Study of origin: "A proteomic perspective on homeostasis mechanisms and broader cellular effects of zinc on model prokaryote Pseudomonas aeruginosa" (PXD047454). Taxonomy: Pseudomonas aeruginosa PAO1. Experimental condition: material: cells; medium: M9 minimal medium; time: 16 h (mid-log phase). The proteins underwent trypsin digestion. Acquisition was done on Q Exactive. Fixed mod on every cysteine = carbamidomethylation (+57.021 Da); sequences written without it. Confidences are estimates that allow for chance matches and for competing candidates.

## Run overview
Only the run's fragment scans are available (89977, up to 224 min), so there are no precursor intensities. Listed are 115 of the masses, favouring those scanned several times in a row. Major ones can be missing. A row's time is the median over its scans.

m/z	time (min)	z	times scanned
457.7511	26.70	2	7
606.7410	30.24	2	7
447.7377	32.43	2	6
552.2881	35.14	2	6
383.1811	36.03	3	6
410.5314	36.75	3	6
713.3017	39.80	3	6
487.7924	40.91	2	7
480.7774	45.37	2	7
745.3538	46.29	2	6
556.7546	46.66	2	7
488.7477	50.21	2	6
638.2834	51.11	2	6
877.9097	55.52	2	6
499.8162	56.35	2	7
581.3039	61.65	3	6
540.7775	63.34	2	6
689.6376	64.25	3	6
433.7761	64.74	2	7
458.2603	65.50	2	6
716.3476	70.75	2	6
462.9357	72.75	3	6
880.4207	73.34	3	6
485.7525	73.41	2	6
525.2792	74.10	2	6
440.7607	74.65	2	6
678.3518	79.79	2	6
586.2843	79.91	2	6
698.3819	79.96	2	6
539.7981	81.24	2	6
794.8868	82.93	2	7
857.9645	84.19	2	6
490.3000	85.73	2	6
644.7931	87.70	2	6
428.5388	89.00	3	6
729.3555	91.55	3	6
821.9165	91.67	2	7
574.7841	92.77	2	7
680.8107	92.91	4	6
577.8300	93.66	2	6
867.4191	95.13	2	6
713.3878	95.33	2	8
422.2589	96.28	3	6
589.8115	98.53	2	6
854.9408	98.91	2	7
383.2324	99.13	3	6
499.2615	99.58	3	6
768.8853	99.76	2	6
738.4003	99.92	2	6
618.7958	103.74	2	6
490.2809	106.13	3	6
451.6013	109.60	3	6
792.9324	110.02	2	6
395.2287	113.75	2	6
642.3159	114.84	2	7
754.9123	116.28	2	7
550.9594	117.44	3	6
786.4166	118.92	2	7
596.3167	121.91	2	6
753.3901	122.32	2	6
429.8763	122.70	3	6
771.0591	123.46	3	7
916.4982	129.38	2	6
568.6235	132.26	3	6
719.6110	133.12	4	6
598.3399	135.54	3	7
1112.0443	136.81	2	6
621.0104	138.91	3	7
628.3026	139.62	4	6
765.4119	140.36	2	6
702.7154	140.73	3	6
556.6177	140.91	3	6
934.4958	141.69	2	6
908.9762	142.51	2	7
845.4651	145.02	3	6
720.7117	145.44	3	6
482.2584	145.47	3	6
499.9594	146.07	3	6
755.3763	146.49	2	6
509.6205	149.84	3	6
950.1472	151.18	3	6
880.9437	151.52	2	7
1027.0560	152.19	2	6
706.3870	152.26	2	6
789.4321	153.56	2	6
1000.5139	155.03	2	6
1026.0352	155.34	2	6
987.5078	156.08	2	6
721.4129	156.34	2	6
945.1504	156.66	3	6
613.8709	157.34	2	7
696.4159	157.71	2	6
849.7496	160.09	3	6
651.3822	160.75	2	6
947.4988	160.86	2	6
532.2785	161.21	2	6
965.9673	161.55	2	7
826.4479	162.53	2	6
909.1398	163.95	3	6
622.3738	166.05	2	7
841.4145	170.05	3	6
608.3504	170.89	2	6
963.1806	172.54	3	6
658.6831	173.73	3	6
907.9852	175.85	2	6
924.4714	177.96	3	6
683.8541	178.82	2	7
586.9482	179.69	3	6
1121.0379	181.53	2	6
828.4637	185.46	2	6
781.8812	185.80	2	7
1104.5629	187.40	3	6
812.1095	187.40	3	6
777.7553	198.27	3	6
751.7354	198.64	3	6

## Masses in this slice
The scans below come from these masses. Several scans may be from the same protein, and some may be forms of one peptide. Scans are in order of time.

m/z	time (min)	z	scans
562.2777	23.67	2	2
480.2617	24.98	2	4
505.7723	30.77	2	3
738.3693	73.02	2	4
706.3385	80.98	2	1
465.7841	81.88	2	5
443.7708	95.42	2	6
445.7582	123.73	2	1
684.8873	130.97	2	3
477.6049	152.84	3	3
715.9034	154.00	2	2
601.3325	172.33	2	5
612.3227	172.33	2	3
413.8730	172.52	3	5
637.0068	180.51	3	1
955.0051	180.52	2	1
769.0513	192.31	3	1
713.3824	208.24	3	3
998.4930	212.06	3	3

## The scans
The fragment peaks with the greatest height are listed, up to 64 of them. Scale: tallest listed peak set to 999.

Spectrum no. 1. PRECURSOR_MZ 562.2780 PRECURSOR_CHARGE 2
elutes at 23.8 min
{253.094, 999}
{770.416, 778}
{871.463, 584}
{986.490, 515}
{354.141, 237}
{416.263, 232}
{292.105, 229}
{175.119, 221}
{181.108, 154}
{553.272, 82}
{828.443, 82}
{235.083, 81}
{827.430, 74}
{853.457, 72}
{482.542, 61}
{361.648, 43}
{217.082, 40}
Assignment: HDTPQEGLAR
Reliability: 99%
Could also be: none found
Protein: Bacterial bifunctional deaminase-reductase C-terminal domain-containing protein (PA3469, Q9HYD7)
Peak labels:
m/z 175.119: y1
m/z 416.263: y4
m/z 770.416: y7
m/z 871.463: y8
m/z 986.490: y9
m/z 253.094: b2
m/z 354.141: b3
m/z 853.457: y8-H2O
m/z 235.083: b2-H2O
m/z 553.272: p-H2O^2
m/z 217.082: int DT

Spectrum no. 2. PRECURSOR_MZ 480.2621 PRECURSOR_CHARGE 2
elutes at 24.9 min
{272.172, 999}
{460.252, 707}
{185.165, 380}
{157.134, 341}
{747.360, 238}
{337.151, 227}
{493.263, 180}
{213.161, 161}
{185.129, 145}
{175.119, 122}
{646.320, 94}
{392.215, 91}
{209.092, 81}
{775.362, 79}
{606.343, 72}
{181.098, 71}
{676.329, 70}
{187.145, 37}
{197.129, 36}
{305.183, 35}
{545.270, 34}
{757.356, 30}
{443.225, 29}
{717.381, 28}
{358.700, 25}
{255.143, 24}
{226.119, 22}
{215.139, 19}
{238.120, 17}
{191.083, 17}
Assignment: VIATDPSTR
Reliability: 95%
Could also be: none found
Protein: Sulfur carrier protein TusA (tusA, Q9I3F3)
Peak labels:
m/z 175.119: y1
m/z 460.252: y4
m/z 676.329: y6
m/z 747.360: y7
m/z 213.161: b2
m/z 443.225: y4-NH3
m/z 185.165: a2

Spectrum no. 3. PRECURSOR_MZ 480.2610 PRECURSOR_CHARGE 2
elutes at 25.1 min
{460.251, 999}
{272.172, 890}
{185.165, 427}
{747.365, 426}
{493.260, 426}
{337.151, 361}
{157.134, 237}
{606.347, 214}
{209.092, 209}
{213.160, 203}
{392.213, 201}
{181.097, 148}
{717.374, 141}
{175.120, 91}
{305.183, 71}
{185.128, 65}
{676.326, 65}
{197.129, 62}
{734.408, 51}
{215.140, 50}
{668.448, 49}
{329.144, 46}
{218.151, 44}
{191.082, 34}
The same precursor as scan 2 and at about the same time. Recurring here: that scan's b2, y1, y4, y6 and y7.
Assignment: VIATDPSTR
Reliability: 98%
Could also be: none found
Protein: Sulfur carrier protein TusA (tusA, Q9I3F3)
Peak labels:
m/z 175.120: y1
m/z 460.251: y4
m/z 676.326: y6
m/z 747.365: y7
m/z 213.160: b2
m/z 185.165: a2
m/z 157.134: int IA-CO
m/z 185.128: int IA

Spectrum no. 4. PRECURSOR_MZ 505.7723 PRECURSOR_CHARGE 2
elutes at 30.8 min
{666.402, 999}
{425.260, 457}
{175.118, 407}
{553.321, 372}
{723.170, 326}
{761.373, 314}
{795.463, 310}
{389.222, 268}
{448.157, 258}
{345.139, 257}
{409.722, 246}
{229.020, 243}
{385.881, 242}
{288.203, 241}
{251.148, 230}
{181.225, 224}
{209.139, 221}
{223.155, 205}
Assignment: TDQLQHIR
Reliability: 99%
Could also be: none found
Protein: Probable transcriptional regulator (PA1520, Q9I3J3)
Peak labels:
m/z 175.118: y1
m/z 288.203: y2
m/z 425.260: y3
m/z 553.321: y4
m/z 666.402: y5
m/z 345.139: b3
m/z 389.222: y6-NH3^2
m/z 223.155: int HI-CO
m/z 251.148: int HI

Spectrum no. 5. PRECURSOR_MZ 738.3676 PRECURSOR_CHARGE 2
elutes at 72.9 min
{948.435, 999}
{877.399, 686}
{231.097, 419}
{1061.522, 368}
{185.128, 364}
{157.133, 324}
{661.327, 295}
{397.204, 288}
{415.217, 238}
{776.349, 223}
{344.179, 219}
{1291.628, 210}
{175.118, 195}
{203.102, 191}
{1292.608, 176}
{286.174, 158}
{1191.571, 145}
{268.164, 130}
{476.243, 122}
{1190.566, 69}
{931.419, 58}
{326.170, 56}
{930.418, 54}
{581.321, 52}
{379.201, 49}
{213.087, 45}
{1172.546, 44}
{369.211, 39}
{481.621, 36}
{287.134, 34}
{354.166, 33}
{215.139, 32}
Assignment: AITELATDNATAER
Reliability: 99%
Could also be: none found
Protein: Probable transcriptional regulator (PA1520, Q9I3J3)
Peak labels:
m/z 175.118: y1
m/z 476.243: y4
m/z 661.327: y6
m/z 776.349: y7
m/z 877.399: y8
m/z 948.435: y9
m/z 1061.522: y10
m/z 1190.566: y11
m/z 1291.628: y12
m/z 185.128: b2
m/z 286.174: b3
m/z 415.217: b4
m/z 287.134: y2-NH3
m/z 930.418: y9-H2O
m/z 931.419: y9-NH3
m/z 1172.546: y11-H2O
m/z 268.164: b3-H2O
m/z 397.204: b4-H2O
m/z 581.321: b6-H2O
m/z 157.133: a2
m/z 203.102: int TE-CO
m/z 213.087: int TE-H2O
m/z 215.139: int IT
m/z 231.097: int TE
m/z 326.170: int ITE-H2O
m/z 344.179: int ITE

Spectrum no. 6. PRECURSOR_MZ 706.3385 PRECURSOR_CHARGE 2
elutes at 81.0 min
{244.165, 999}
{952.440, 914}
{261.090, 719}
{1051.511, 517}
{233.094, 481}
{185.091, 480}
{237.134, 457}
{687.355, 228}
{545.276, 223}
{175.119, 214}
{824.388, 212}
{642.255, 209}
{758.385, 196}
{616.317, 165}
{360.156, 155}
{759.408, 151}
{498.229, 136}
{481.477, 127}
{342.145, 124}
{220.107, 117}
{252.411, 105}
Assignment: EMVVQEQSSFAR picked at isotope +1
Reliability: 90%
Could also be: none found
Protein: Probable transcriptional regulator (PA1520, Q9I3J3)
Peak labels:
m/z 175.119: y1
m/z 824.388: y7
m/z 952.440: y8
m/z 1051.511: y9
m/z 261.090: b2
m/z 360.156: b3
m/z 342.145: b3-H2O
m/z 233.094: a2

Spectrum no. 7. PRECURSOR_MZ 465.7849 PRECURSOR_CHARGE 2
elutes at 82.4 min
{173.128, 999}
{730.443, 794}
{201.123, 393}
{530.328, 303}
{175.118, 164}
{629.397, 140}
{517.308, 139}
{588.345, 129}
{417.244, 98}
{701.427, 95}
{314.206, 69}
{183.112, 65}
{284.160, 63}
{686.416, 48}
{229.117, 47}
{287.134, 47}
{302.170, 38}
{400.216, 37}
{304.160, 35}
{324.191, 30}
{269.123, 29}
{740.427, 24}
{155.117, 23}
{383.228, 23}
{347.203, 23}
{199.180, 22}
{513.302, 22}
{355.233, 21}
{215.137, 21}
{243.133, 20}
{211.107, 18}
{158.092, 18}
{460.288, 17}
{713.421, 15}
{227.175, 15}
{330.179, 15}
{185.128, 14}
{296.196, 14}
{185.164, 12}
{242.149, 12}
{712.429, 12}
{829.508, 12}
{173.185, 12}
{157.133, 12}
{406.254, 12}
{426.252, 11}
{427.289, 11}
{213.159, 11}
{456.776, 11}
Assignment: TVTVLIER
Reliability: 99%
Could also be: none found
Protein: Small ribosomal subunit protein uS17 (rpsQ, Q9HWE4)
Peak labels:
m/z 175.118: y1
m/z 304.160: y2
m/z 417.244: y3
m/z 530.328: y4
m/z 629.397: y5
m/z 730.443: y6
m/z 829.508: y7
m/z 201.123: b2
m/z 302.170: b3
m/z 158.092: y1-NH3
m/z 287.134: y2-NH3
m/z 400.216: y3-NH3
m/z 513.302: y4-NH3
m/z 712.429: y6-H2O
m/z 713.421: y6-NH3
m/z 406.254: y7-H2O^2
m/z 183.112: b2-H2O
m/z 284.160: b3-H2O
m/z 383.228: b4-H2O
m/z 173.128: a2
m/z 456.776: p-H2O^2
m/z 185.164: int VL-CO
m/z 199.180: int LI-CO
m/z 213.159: int VL
m/z 215.137: int IE-CO
m/z 227.175: int LI
m/z 243.133: int IE
m/z 296.196: int TVL-H2O
m/z 314.206: int TVL
m/z 427.289: int TVLI
Likely also present: EVLAGLTAR, 2+, precursor 465.27. Ions: b2 229.117, y3 347.203, y4 460.288, y5 517.308, y6 588.345, y7 701.427

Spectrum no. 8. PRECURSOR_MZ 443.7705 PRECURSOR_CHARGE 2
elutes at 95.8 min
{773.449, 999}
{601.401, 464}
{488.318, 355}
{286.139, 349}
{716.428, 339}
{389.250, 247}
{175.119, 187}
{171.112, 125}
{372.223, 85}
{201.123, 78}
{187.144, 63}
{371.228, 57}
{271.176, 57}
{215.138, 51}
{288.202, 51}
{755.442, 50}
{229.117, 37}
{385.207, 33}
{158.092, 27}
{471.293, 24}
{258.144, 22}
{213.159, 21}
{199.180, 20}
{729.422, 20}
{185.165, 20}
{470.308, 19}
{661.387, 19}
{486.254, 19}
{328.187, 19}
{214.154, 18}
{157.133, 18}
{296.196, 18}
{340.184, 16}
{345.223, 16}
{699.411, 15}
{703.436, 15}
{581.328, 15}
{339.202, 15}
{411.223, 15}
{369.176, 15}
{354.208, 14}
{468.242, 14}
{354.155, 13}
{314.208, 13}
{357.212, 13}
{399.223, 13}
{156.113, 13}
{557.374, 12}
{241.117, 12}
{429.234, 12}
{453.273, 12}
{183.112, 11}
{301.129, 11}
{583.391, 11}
Assignment: IGDLVTIR
Reliability: 99%
Could also be: none found
Protein: Small ribosomal subunit protein uS17 (rpsQ, Q9HWE4)
Peak labels:
m/z 175.119: y1
m/z 288.202: y2
m/z 389.250: y3
m/z 488.318: y4
m/z 601.401: y5
m/z 716.428: y6
m/z 773.449: y7
m/z 171.112: b2
m/z 286.139: b3
m/z 399.223: b4
m/z 158.092: y1-NH3
m/z 271.176: y2-NH3
m/z 372.223: y3-NH3
m/z 470.308: y4-H2O
m/z 471.293: y4-NH3
m/z 583.391: y5-H2O
m/z 755.442: y7-H2O
m/z 581.328: b6-H2O
m/z 258.144: a3
m/z 371.228: a4
m/z 183.112: int VT-H2O
m/z 185.165: int LV-CO
m/z 187.144: int TI-CO
m/z 201.123: int VT
m/z 213.159: int LV
m/z 215.138: int TI
m/z 229.117: int DL
m/z 296.196: int LVT-H2O
m/z 314.208: int LVT
m/z 328.187: int DLV
m/z 385.207: int GDLV
m/z 429.234: int DLVT

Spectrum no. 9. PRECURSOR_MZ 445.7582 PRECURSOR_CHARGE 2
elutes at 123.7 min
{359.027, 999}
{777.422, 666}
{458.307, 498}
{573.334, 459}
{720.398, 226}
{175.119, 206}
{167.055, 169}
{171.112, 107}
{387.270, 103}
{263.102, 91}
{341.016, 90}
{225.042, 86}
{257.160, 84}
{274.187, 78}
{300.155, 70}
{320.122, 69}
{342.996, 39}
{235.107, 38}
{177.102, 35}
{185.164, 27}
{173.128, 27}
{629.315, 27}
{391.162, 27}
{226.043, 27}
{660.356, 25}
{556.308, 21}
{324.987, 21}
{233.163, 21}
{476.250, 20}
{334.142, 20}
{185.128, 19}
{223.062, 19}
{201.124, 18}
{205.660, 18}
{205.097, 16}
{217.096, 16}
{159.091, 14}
Assignment: LGFDALVR
Reliability: 99%
Could also be: none found
Protein: Imidazole glycerol phosphate synthase subunit HisH 1 (hisH1, Q9HU42)
Peak labels:
m/z 175.119: y1
m/z 274.187: y2
m/z 387.270: y3
m/z 458.307: y4
m/z 573.334: y5
m/z 720.398: y6
m/z 777.422: y7
m/z 171.112: b2
m/z 257.160: y2-NH3
m/z 556.308: y5-NH3
m/z 177.102: int GF-CO
m/z 185.128: int AL
m/z 205.097: int GF
m/z 235.107: int FD-CO
m/z 263.102: int FD
m/z 300.155: int DAL
m/z 320.122: int GFD
m/z 391.162: int GFDA

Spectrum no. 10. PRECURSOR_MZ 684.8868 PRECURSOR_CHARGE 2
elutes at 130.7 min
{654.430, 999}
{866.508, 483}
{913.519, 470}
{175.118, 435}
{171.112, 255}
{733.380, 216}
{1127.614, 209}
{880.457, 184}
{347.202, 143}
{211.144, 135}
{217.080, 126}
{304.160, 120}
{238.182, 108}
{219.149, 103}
Assignment: VAAGGFPDPAVIVR
Reliability: 90%
Could also be: none found
Protein: XdhC family protein (PA4618, Q9HVH3)
Peak labels:
m/z 175.118: y1
m/z 654.430: y6
m/z 866.508: y8
m/z 1127.614: y11
m/z 171.112: b2

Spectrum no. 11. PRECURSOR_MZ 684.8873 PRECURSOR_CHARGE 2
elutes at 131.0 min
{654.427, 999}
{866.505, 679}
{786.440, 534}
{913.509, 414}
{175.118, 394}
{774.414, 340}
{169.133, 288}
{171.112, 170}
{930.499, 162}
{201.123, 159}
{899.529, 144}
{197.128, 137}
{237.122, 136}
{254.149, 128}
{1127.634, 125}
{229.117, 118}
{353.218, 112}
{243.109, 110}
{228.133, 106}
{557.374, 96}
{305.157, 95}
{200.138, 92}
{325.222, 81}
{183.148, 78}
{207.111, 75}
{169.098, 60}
The same precursor as scan 10 and at about the same time. Shared peaks include that scan's b2, y1, y6 and y8.
Assignment: VAAGGFPDPAVIVR
Reliability: 90%
Could also be: none found
Protein: XdhC family protein (PA4618, Q9HVH3)
Peak labels:
m/z 175.118: y1
m/z 557.374: y5
m/z 654.427: y6
m/z 866.505: y8
m/z 171.112: b2
m/z 169.098: int PA

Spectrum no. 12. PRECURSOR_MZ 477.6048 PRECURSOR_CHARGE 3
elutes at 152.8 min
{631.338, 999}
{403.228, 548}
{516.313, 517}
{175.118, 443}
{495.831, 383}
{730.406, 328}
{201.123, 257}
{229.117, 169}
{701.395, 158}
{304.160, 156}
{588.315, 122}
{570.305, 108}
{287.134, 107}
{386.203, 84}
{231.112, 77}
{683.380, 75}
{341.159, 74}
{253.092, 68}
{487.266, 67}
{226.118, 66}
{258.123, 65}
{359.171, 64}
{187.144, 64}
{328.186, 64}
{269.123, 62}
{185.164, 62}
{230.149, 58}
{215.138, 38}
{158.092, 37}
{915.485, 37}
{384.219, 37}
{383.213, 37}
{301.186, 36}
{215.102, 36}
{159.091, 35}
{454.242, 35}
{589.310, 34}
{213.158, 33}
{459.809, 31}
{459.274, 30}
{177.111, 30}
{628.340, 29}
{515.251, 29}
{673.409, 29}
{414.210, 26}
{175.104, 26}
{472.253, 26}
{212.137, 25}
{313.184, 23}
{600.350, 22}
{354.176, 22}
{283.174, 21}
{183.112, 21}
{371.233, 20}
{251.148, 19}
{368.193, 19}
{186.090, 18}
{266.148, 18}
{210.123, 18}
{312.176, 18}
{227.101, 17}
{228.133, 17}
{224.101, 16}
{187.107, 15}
Assignment: TKAWTLVDIVER
Reliability: 99%
Could also be: none found
Protein: Small ribosomal subunit protein uS17 (rpsQ, Q9HWE4)
Peak labels:
m/z 175.118: y1
m/z 304.160: y2
m/z 403.228: y3
m/z 516.313: y4
m/z 631.338: y5
m/z 730.406: y6
m/z 230.149: b2
m/z 301.186: b3
m/z 487.266: b4
m/z 588.315: b5
m/z 701.395: b6
m/z 915.485: b8
m/z 158.092: y1-NH3
m/z 287.134: y2-NH3
m/z 386.203: y3-NH3
m/z 212.137: b2-H2O
m/z 283.174: b3-H2O
m/z 570.305: b5-H2O
m/z 683.380: b6-H2O
m/z 185.164: int LV-CO
m/z 187.107: int VD-CO
m/z 187.144: int TL-CO
m/z 201.123: int DI-CO
m/z 213.158: int LV
m/z 215.102: int VD
m/z 215.138: int TL
m/z 229.117: int DI
m/z 258.123: int AW
m/z 328.186: int LVD
m/z 341.159: int AWT-H2O
m/z 359.171: int AWT
m/z 472.253: int AWTL
m/z 159.091: imm W

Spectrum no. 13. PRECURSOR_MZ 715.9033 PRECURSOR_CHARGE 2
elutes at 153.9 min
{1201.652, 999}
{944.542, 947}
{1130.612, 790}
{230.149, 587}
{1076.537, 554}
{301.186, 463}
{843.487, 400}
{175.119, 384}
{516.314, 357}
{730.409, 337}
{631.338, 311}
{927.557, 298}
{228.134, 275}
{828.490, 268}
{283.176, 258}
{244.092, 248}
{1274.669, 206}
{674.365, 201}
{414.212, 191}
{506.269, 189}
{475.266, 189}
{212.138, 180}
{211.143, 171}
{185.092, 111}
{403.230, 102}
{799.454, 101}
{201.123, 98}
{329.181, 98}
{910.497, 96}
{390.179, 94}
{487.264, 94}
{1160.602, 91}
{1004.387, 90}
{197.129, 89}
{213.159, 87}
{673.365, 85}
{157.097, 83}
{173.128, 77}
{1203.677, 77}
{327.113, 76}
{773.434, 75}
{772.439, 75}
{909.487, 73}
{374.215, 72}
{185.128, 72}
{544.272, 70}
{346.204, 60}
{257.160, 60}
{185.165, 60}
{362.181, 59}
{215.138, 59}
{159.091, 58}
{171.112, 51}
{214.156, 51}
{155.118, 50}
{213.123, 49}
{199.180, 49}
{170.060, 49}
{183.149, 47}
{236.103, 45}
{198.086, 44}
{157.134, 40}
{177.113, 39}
Same neutral mass as scan 12, at another charge. The peaks in common include that scan's b2, b3, b4, y1, y3, y4, y5 and y6.
Assignment: TKAWTLVDIVER
Reliability: 99%
Could also be: none found
Protein: Small ribosomal subunit protein uS17 (rpsQ, Q9HWE4)
Peak labels:
m/z 175.119: y1
m/z 403.230: y3
m/z 516.314: y4
m/z 631.338: y5
m/z 730.409: y6
m/z 843.487: y7
m/z 944.542: y8
m/z 1130.612: y9
m/z 1201.652: y10
m/z 230.149: b2
m/z 301.186: b3
m/z 487.264: b4
m/z 212.138: b2-H2O
m/z 213.123: b2-NH3
m/z 283.176: b3-H2O
m/z 185.165: int LV-CO
m/z 197.129: int TL-H2O
m/z 213.159: int LV
m/z 215.138: int TL
m/z 159.091: imm W

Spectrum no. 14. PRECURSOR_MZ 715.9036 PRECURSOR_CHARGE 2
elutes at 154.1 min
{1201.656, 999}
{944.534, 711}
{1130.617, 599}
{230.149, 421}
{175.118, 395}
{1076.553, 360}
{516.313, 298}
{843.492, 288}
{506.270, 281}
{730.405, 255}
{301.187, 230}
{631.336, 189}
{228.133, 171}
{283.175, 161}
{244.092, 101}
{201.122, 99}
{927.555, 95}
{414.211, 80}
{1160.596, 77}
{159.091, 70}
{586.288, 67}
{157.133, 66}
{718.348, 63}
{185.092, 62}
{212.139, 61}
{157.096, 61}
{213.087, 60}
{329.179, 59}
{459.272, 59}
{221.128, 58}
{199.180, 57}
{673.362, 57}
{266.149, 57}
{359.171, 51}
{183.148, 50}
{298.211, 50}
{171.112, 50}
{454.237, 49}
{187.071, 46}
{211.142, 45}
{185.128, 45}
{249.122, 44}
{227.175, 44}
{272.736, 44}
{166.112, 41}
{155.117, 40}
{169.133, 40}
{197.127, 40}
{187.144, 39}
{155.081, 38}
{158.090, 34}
The same neutral mass as scan 12, at another charge. Recurring here: that scan's b2, b3, y1, y4, y5 and y6.
Assignment: TKAWTLVDIVER
Reliability: 99%
Could also be: none found
Protein: Small ribosomal subunit protein uS17 (rpsQ, Q9HWE4)
Peak labels:
m/z 175.118: y1
m/z 516.313: y4
m/z 631.336: y5
m/z 730.405: y6
m/z 843.492: y7
m/z 944.534: y8
m/z 1130.617: y9
m/z 1201.656: y10
m/z 230.149: b2
m/z 301.187: b3
m/z 158.090: y1-NH3
m/z 212.139: b2-H2O
m/z 283.175: b3-H2O
m/z 506.270: b9-NH3^2
m/z 359.171: int AWT
m/z 159.091: imm W

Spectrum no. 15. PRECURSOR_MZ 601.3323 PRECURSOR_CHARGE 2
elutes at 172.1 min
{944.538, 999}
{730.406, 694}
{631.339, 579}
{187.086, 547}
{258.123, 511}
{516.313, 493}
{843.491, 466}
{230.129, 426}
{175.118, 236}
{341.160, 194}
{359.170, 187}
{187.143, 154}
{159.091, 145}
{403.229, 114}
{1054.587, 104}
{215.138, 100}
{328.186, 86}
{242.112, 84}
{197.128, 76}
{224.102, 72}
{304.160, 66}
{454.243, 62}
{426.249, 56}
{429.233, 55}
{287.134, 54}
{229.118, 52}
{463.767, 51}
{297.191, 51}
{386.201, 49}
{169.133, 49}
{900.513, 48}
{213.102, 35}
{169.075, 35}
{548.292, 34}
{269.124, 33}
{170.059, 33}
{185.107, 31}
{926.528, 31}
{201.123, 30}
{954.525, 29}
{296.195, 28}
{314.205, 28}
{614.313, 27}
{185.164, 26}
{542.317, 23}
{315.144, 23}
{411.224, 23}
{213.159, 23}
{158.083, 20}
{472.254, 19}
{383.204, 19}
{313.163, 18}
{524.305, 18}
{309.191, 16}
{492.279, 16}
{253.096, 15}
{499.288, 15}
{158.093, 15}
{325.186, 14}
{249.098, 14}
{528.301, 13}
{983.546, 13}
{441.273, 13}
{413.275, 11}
Compared with scan 13, this peptide measures about 229.14 Da lighter. Recurring here: that scan's y1, y3, y4, y5, y6, y7 and y8. Moved by the same mass: that scan's b4 to 258.123 (b2 here).
Assignment: AWTLVDIVER
Reliability: 99%
Could also be: none found
Protein: Small ribosomal subunit protein uS17 (rpsQ, Q9HWE4)
Peak labels:
m/z 175.118: y1
m/z 304.160: y2
m/z 403.229: y3
m/z 516.313: y4
m/z 631.339: y5
m/z 730.406: y6
m/z 843.491: y7
m/z 944.538: y8
m/z 258.123: b2
m/z 359.170: b3
m/z 472.254: b4
m/z 158.093: y1-NH3
m/z 287.134: y2-NH3
m/z 386.201: y3-NH3
m/z 499.288: y4-NH3
m/z 614.313: y5-NH3
m/z 926.528: y8-H2O
m/z 463.767: y8-H2O^2
m/z 341.160: b3-H2O
m/z 454.243: b4-H2O
m/z 230.129: a2
m/z 185.164: int LV-CO
m/z 187.143: int TL-CO
m/z 197.128: int TL-H2O
m/z 201.123: int DI-CO
m/z 213.159: int LV
m/z 215.138: int TL
m/z 229.118: int DI
m/z 296.195: int TLV-H2O
m/z 314.205: int TLV
m/z 328.186: int LVD
m/z 429.233: int TLVD
m/z 159.091: imm W

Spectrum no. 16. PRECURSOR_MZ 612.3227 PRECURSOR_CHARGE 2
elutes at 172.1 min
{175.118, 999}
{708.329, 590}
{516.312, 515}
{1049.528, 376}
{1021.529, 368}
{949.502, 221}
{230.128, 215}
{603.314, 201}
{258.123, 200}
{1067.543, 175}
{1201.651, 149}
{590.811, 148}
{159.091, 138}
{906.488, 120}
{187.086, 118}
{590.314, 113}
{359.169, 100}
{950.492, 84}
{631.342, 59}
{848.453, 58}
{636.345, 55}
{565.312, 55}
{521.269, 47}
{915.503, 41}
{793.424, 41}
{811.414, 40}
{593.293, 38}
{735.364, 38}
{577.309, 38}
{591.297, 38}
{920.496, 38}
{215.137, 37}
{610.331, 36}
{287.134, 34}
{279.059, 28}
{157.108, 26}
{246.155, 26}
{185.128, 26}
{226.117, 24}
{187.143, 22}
Compared with scan 15, the neutral mass is about 21.98 Da heavier. Shared peaks include that scan's b2, b3, y1 and y4.
Assignment: AWTLVDIVER plus a sodium ion in place of a proton (+21.982 Da), site not determined
Reliability: 85%
Could also be: another sequence or form [15%]
Protein: Small ribosomal subunit protein uS17 (rpsQ, Q9HWE4)
Peak labels:
m/z 175.118: y1
m/z 516.312: y4
m/z 258.123: b2
m/z 359.169: b3
m/z 708.329: b6
m/z 920.496: b8
m/z 1049.528: b9
m/z 157.108: y1-H2O
m/z 287.134: y2-NH3
m/z 735.364: y6-NH3
m/z 848.453: y7-NH3
m/z 949.502: y8-NH3
m/z 230.128: a2
m/z 1021.529: a9
m/z 603.314: p-H2O^2
m/z 187.143: int TL-CO
m/z 215.137: int TL
m/z 159.091: imm W

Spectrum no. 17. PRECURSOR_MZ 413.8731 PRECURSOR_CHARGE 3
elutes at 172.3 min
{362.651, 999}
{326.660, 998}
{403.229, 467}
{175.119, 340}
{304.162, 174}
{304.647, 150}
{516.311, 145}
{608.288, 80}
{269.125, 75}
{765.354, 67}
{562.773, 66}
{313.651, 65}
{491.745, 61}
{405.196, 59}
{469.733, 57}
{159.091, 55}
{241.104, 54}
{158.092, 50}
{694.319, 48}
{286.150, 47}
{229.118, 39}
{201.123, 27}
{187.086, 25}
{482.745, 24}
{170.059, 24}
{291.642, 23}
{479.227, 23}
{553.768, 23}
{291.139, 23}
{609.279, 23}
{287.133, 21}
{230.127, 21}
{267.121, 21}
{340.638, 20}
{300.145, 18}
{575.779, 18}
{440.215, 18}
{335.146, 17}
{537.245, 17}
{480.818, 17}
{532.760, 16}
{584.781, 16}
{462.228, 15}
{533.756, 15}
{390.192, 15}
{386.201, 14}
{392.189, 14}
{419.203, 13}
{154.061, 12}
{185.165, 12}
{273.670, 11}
Relative to scan 15, this peptide measures about 37.95 Da heavier. The peaks in common include that scan's y1, y2, y3 and y4.
Assignment: AWTLVDIVER plus a calcium ion in place of two protons (+37.947 Da), site not determined
Reliability: 90%
Could also be: none found
Protein: Small ribosomal subunit protein uS17 (rpsQ, Q9HWE4)
Peak labels:
m/z 175.119: y1
m/z 304.162: y2
m/z 403.229: y3
m/z 516.311: y4
m/z 335.146: y5^2
m/z 491.745: y8^2
m/z 584.781: y9^2
m/z 390.192: y9^3
m/z 158.092: y1-NH3
m/z 286.150: y2-H2O
m/z 287.133: y2-NH3
m/z 386.201: y3-NH3
m/z 482.745: y8-H2O^2
m/z 575.779: y9-H2O^2
m/z 230.127: a2
m/z 159.091: imm W

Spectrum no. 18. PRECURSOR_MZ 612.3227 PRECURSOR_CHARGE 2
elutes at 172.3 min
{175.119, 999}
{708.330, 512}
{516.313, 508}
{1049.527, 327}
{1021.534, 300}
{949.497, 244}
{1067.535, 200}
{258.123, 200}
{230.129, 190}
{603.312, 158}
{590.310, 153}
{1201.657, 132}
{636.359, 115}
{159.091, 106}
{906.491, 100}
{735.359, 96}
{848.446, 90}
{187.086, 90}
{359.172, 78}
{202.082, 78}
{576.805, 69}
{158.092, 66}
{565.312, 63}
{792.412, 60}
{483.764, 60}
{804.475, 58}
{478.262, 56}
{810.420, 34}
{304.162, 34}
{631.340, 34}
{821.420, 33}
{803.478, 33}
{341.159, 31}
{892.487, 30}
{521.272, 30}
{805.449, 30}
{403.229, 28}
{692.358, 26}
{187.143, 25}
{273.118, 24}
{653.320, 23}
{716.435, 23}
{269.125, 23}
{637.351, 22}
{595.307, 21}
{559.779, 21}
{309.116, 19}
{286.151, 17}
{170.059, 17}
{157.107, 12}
The same precursor as scan 16 and at about the same time. Shared peaks include that scan's b2, b3, b6, b9, y1 and y4.
Assignment: AWTLVDIVER and a sodium ion in place of a proton (+21.982 Da), position not fixed by the fragments
Reliability: 90%
Could also be: none found
Protein: Small ribosomal subunit protein uS17 (rpsQ, Q9HWE4)
Peak labels:
m/z 175.119: y1
m/z 304.162: y2
m/z 403.229: y3
m/z 516.313: y4
m/z 653.320: y5
m/z 483.764: y8^2
m/z 576.805: y9^2
m/z 258.123: b2
m/z 359.172: b3
m/z 708.330: b6
m/z 821.420: b7
m/z 1049.527: b9
m/z 157.107: y1-H2O
m/z 158.092: y1-NH3
m/z 286.151: y2-H2O
m/z 735.359: y6-NH3
m/z 848.446: y7-NH3
m/z 949.497: y8-NH3
m/z 341.159: b3-H2O
m/z 230.129: a2
m/z 1021.534: a9
m/z 603.312: p-H2O^2
m/z 159.091: imm W

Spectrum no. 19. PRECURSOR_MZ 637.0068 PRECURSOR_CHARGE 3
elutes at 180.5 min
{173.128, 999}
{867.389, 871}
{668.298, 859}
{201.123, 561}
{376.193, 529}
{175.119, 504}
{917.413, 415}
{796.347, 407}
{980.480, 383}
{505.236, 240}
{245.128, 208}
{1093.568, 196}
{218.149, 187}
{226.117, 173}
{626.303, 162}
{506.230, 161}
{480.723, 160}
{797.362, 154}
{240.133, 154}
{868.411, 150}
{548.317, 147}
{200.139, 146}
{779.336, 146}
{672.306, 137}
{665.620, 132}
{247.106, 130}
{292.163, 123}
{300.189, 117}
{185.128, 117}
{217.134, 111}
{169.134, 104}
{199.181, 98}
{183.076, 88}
Assignment: SLVSQTSLIIAQYESGGR
Reliability: 99%
Could also be: none found
Protein: Probable transcriptional regulator (PA1520, Q9I3J3)
Peak labels:
m/z 175.119: y1
m/z 376.193: y4
m/z 505.236: y5
m/z 668.298: y6
m/z 867.389: y8
m/z 980.480: y9
m/z 1093.568: y10
m/z 201.123: b2
m/z 300.189: b3
m/z 779.336: y7-NH3
m/z 173.128: a2
m/z 185.128: int IA

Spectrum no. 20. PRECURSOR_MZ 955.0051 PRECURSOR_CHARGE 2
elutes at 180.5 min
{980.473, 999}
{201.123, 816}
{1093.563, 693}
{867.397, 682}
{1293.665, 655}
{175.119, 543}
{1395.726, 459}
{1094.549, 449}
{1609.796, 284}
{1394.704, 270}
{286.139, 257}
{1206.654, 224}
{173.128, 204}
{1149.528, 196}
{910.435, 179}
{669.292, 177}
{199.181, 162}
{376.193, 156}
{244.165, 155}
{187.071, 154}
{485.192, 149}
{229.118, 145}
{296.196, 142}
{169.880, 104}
The same neutral mass as scan 19, in a different charge state and at about the same time. Shared peaks include scan 19's b2, y1, y4, y8, y9 and y10.
Assignment: SLVSQTSLIIAQYESGGR
Reliability: 99%
Could also be: none found
Protein: Probable transcriptional regulator (PA1520, Q9I3J3)
Peak labels:
m/z 175.119: y1
m/z 376.193: y4
m/z 867.397: y8
m/z 980.473: y9
m/z 1093.563: y10
m/z 1206.654: y11
m/z 1293.665: y12
m/z 1394.704: y13
m/z 1609.796: y15
m/z 201.123: b2
m/z 173.128: a2

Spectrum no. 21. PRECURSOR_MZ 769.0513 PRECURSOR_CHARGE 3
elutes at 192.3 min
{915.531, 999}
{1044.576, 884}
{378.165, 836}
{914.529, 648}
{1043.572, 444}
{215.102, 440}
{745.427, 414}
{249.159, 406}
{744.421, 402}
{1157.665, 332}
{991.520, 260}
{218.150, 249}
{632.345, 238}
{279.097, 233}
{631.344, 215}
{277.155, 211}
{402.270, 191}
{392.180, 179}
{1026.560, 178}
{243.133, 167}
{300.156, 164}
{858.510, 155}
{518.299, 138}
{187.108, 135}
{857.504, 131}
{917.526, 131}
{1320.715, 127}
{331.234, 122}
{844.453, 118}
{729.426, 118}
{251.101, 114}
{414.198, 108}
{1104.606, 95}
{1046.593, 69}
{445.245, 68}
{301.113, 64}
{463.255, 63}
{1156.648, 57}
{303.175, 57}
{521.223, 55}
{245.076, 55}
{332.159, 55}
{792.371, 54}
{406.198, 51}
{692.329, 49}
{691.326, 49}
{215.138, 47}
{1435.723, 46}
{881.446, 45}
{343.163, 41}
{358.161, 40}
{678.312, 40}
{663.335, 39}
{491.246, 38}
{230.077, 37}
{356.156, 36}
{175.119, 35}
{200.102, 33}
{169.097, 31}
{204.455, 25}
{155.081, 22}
Assignment: SGTQDEIVYAHIFDAILEQR
Reliability: 75%
Could also be: another sequence or form [25%]
Protein: Probable transcriptional regulator (PA1520, Q9I3J3), if the peptide is right
Peak labels:
m/z 175.119: y1
m/z 303.175: y2
m/z 729.426: y6
m/z 844.453: y7
m/z 991.520: y8
m/z 1104.606: y9
m/z 356.156: b4-H2O

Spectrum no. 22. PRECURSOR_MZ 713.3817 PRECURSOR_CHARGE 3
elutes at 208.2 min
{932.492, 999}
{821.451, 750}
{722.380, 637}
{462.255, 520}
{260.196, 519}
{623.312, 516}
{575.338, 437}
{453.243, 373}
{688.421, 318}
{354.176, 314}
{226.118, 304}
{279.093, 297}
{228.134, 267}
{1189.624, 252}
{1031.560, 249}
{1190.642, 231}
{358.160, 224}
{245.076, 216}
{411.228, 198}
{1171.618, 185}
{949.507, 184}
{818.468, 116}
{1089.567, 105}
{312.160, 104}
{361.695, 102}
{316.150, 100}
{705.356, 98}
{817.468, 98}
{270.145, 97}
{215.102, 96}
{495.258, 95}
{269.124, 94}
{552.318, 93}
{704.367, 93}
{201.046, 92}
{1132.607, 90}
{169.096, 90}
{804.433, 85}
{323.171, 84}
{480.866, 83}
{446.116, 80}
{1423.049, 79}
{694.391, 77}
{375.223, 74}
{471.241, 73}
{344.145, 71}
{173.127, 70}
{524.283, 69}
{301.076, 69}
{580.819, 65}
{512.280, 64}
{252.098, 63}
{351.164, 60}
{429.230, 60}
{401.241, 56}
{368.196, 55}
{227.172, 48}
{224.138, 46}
Assignment: no reliable match

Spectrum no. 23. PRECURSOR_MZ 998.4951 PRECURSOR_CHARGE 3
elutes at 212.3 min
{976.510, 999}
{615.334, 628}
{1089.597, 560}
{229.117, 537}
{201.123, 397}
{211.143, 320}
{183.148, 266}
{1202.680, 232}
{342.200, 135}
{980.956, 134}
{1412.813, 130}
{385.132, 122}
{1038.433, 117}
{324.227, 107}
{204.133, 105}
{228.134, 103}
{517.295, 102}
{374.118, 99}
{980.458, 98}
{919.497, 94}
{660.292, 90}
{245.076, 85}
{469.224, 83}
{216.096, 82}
Assignment: not identified

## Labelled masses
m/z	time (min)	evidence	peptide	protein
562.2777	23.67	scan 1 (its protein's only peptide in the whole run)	HDTPQEGLAR	Bacterial bifunctional deaminase-reductase C-terminal domain-containing protein (Q9HYD7) (rests on one peptide)
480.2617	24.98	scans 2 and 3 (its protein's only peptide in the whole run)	VIATDPSTR	tusA (rests on one peptide)
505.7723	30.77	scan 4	TDQLQHIR	Probable transcriptional regulator (Q9I3J3)
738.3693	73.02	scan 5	AITELATDNATAER	Probable transcriptional regulator (Q9I3J3)
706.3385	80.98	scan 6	EMVVQEQSSFAR picked at isotope +1	Probable transcriptional regulator (Q9I3J3)
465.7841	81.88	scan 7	TVTVLIER	rpsQ
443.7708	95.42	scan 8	IGDLVTIR	rpsQ
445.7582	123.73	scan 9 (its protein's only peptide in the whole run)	LGFDALVR	hisH1 (rests on one peptide)
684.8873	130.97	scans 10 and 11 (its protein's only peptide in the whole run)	VAAGGFPDPAVIVR	XdhC family protein (Q9HVH3) (rests on one peptide)
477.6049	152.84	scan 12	TKAWTLVDIVER	rpsQ
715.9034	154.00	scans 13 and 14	TKAWTLVDIVER	rpsQ
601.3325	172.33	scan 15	AWTLVDIVER	rpsQ
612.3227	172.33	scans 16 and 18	AWTLVDIVER plus a sodium ion in place of a proton (+21.982 Da), site not determined	rpsQ
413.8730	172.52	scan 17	AWTLVDIVER and a calcium ion in place of two protons (+37.947 Da), position not fixed by the fragments	rpsQ
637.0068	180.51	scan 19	SLVSQTSLIIAQYESGGR	Probable transcriptional regulator (Q9I3J3)
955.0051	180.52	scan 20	SLVSQTSLIIAQYESGGR	Probable transcriptional regulator (Q9I3J3)
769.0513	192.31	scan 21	SGTQDEIVYAHIFDAILEQR (uncertain)	Probable transcriptional regulator (Q9I3J3), if the peptide is right
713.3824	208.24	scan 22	unknown	-
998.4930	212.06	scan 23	unknown	-

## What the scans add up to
- Scans 4, 5, 6, 19 and 20: 4 peptides of Probable transcriptional regulator (PA1520, Q9I3J3). These scans cover residues 2-9, 106-119, 125-136 and 168-185 of its 259 residues. Scan 21 may belong here too.
- Scans 7, 8, 12, 13, 14, 15, 16, 17 and 18: 4 peptides of Small ribosomal subunit protein uS17 (rpsQ, Q9HWE4). These scans cover residues 23-30, 58-65 and 73-84 of its 88 residues.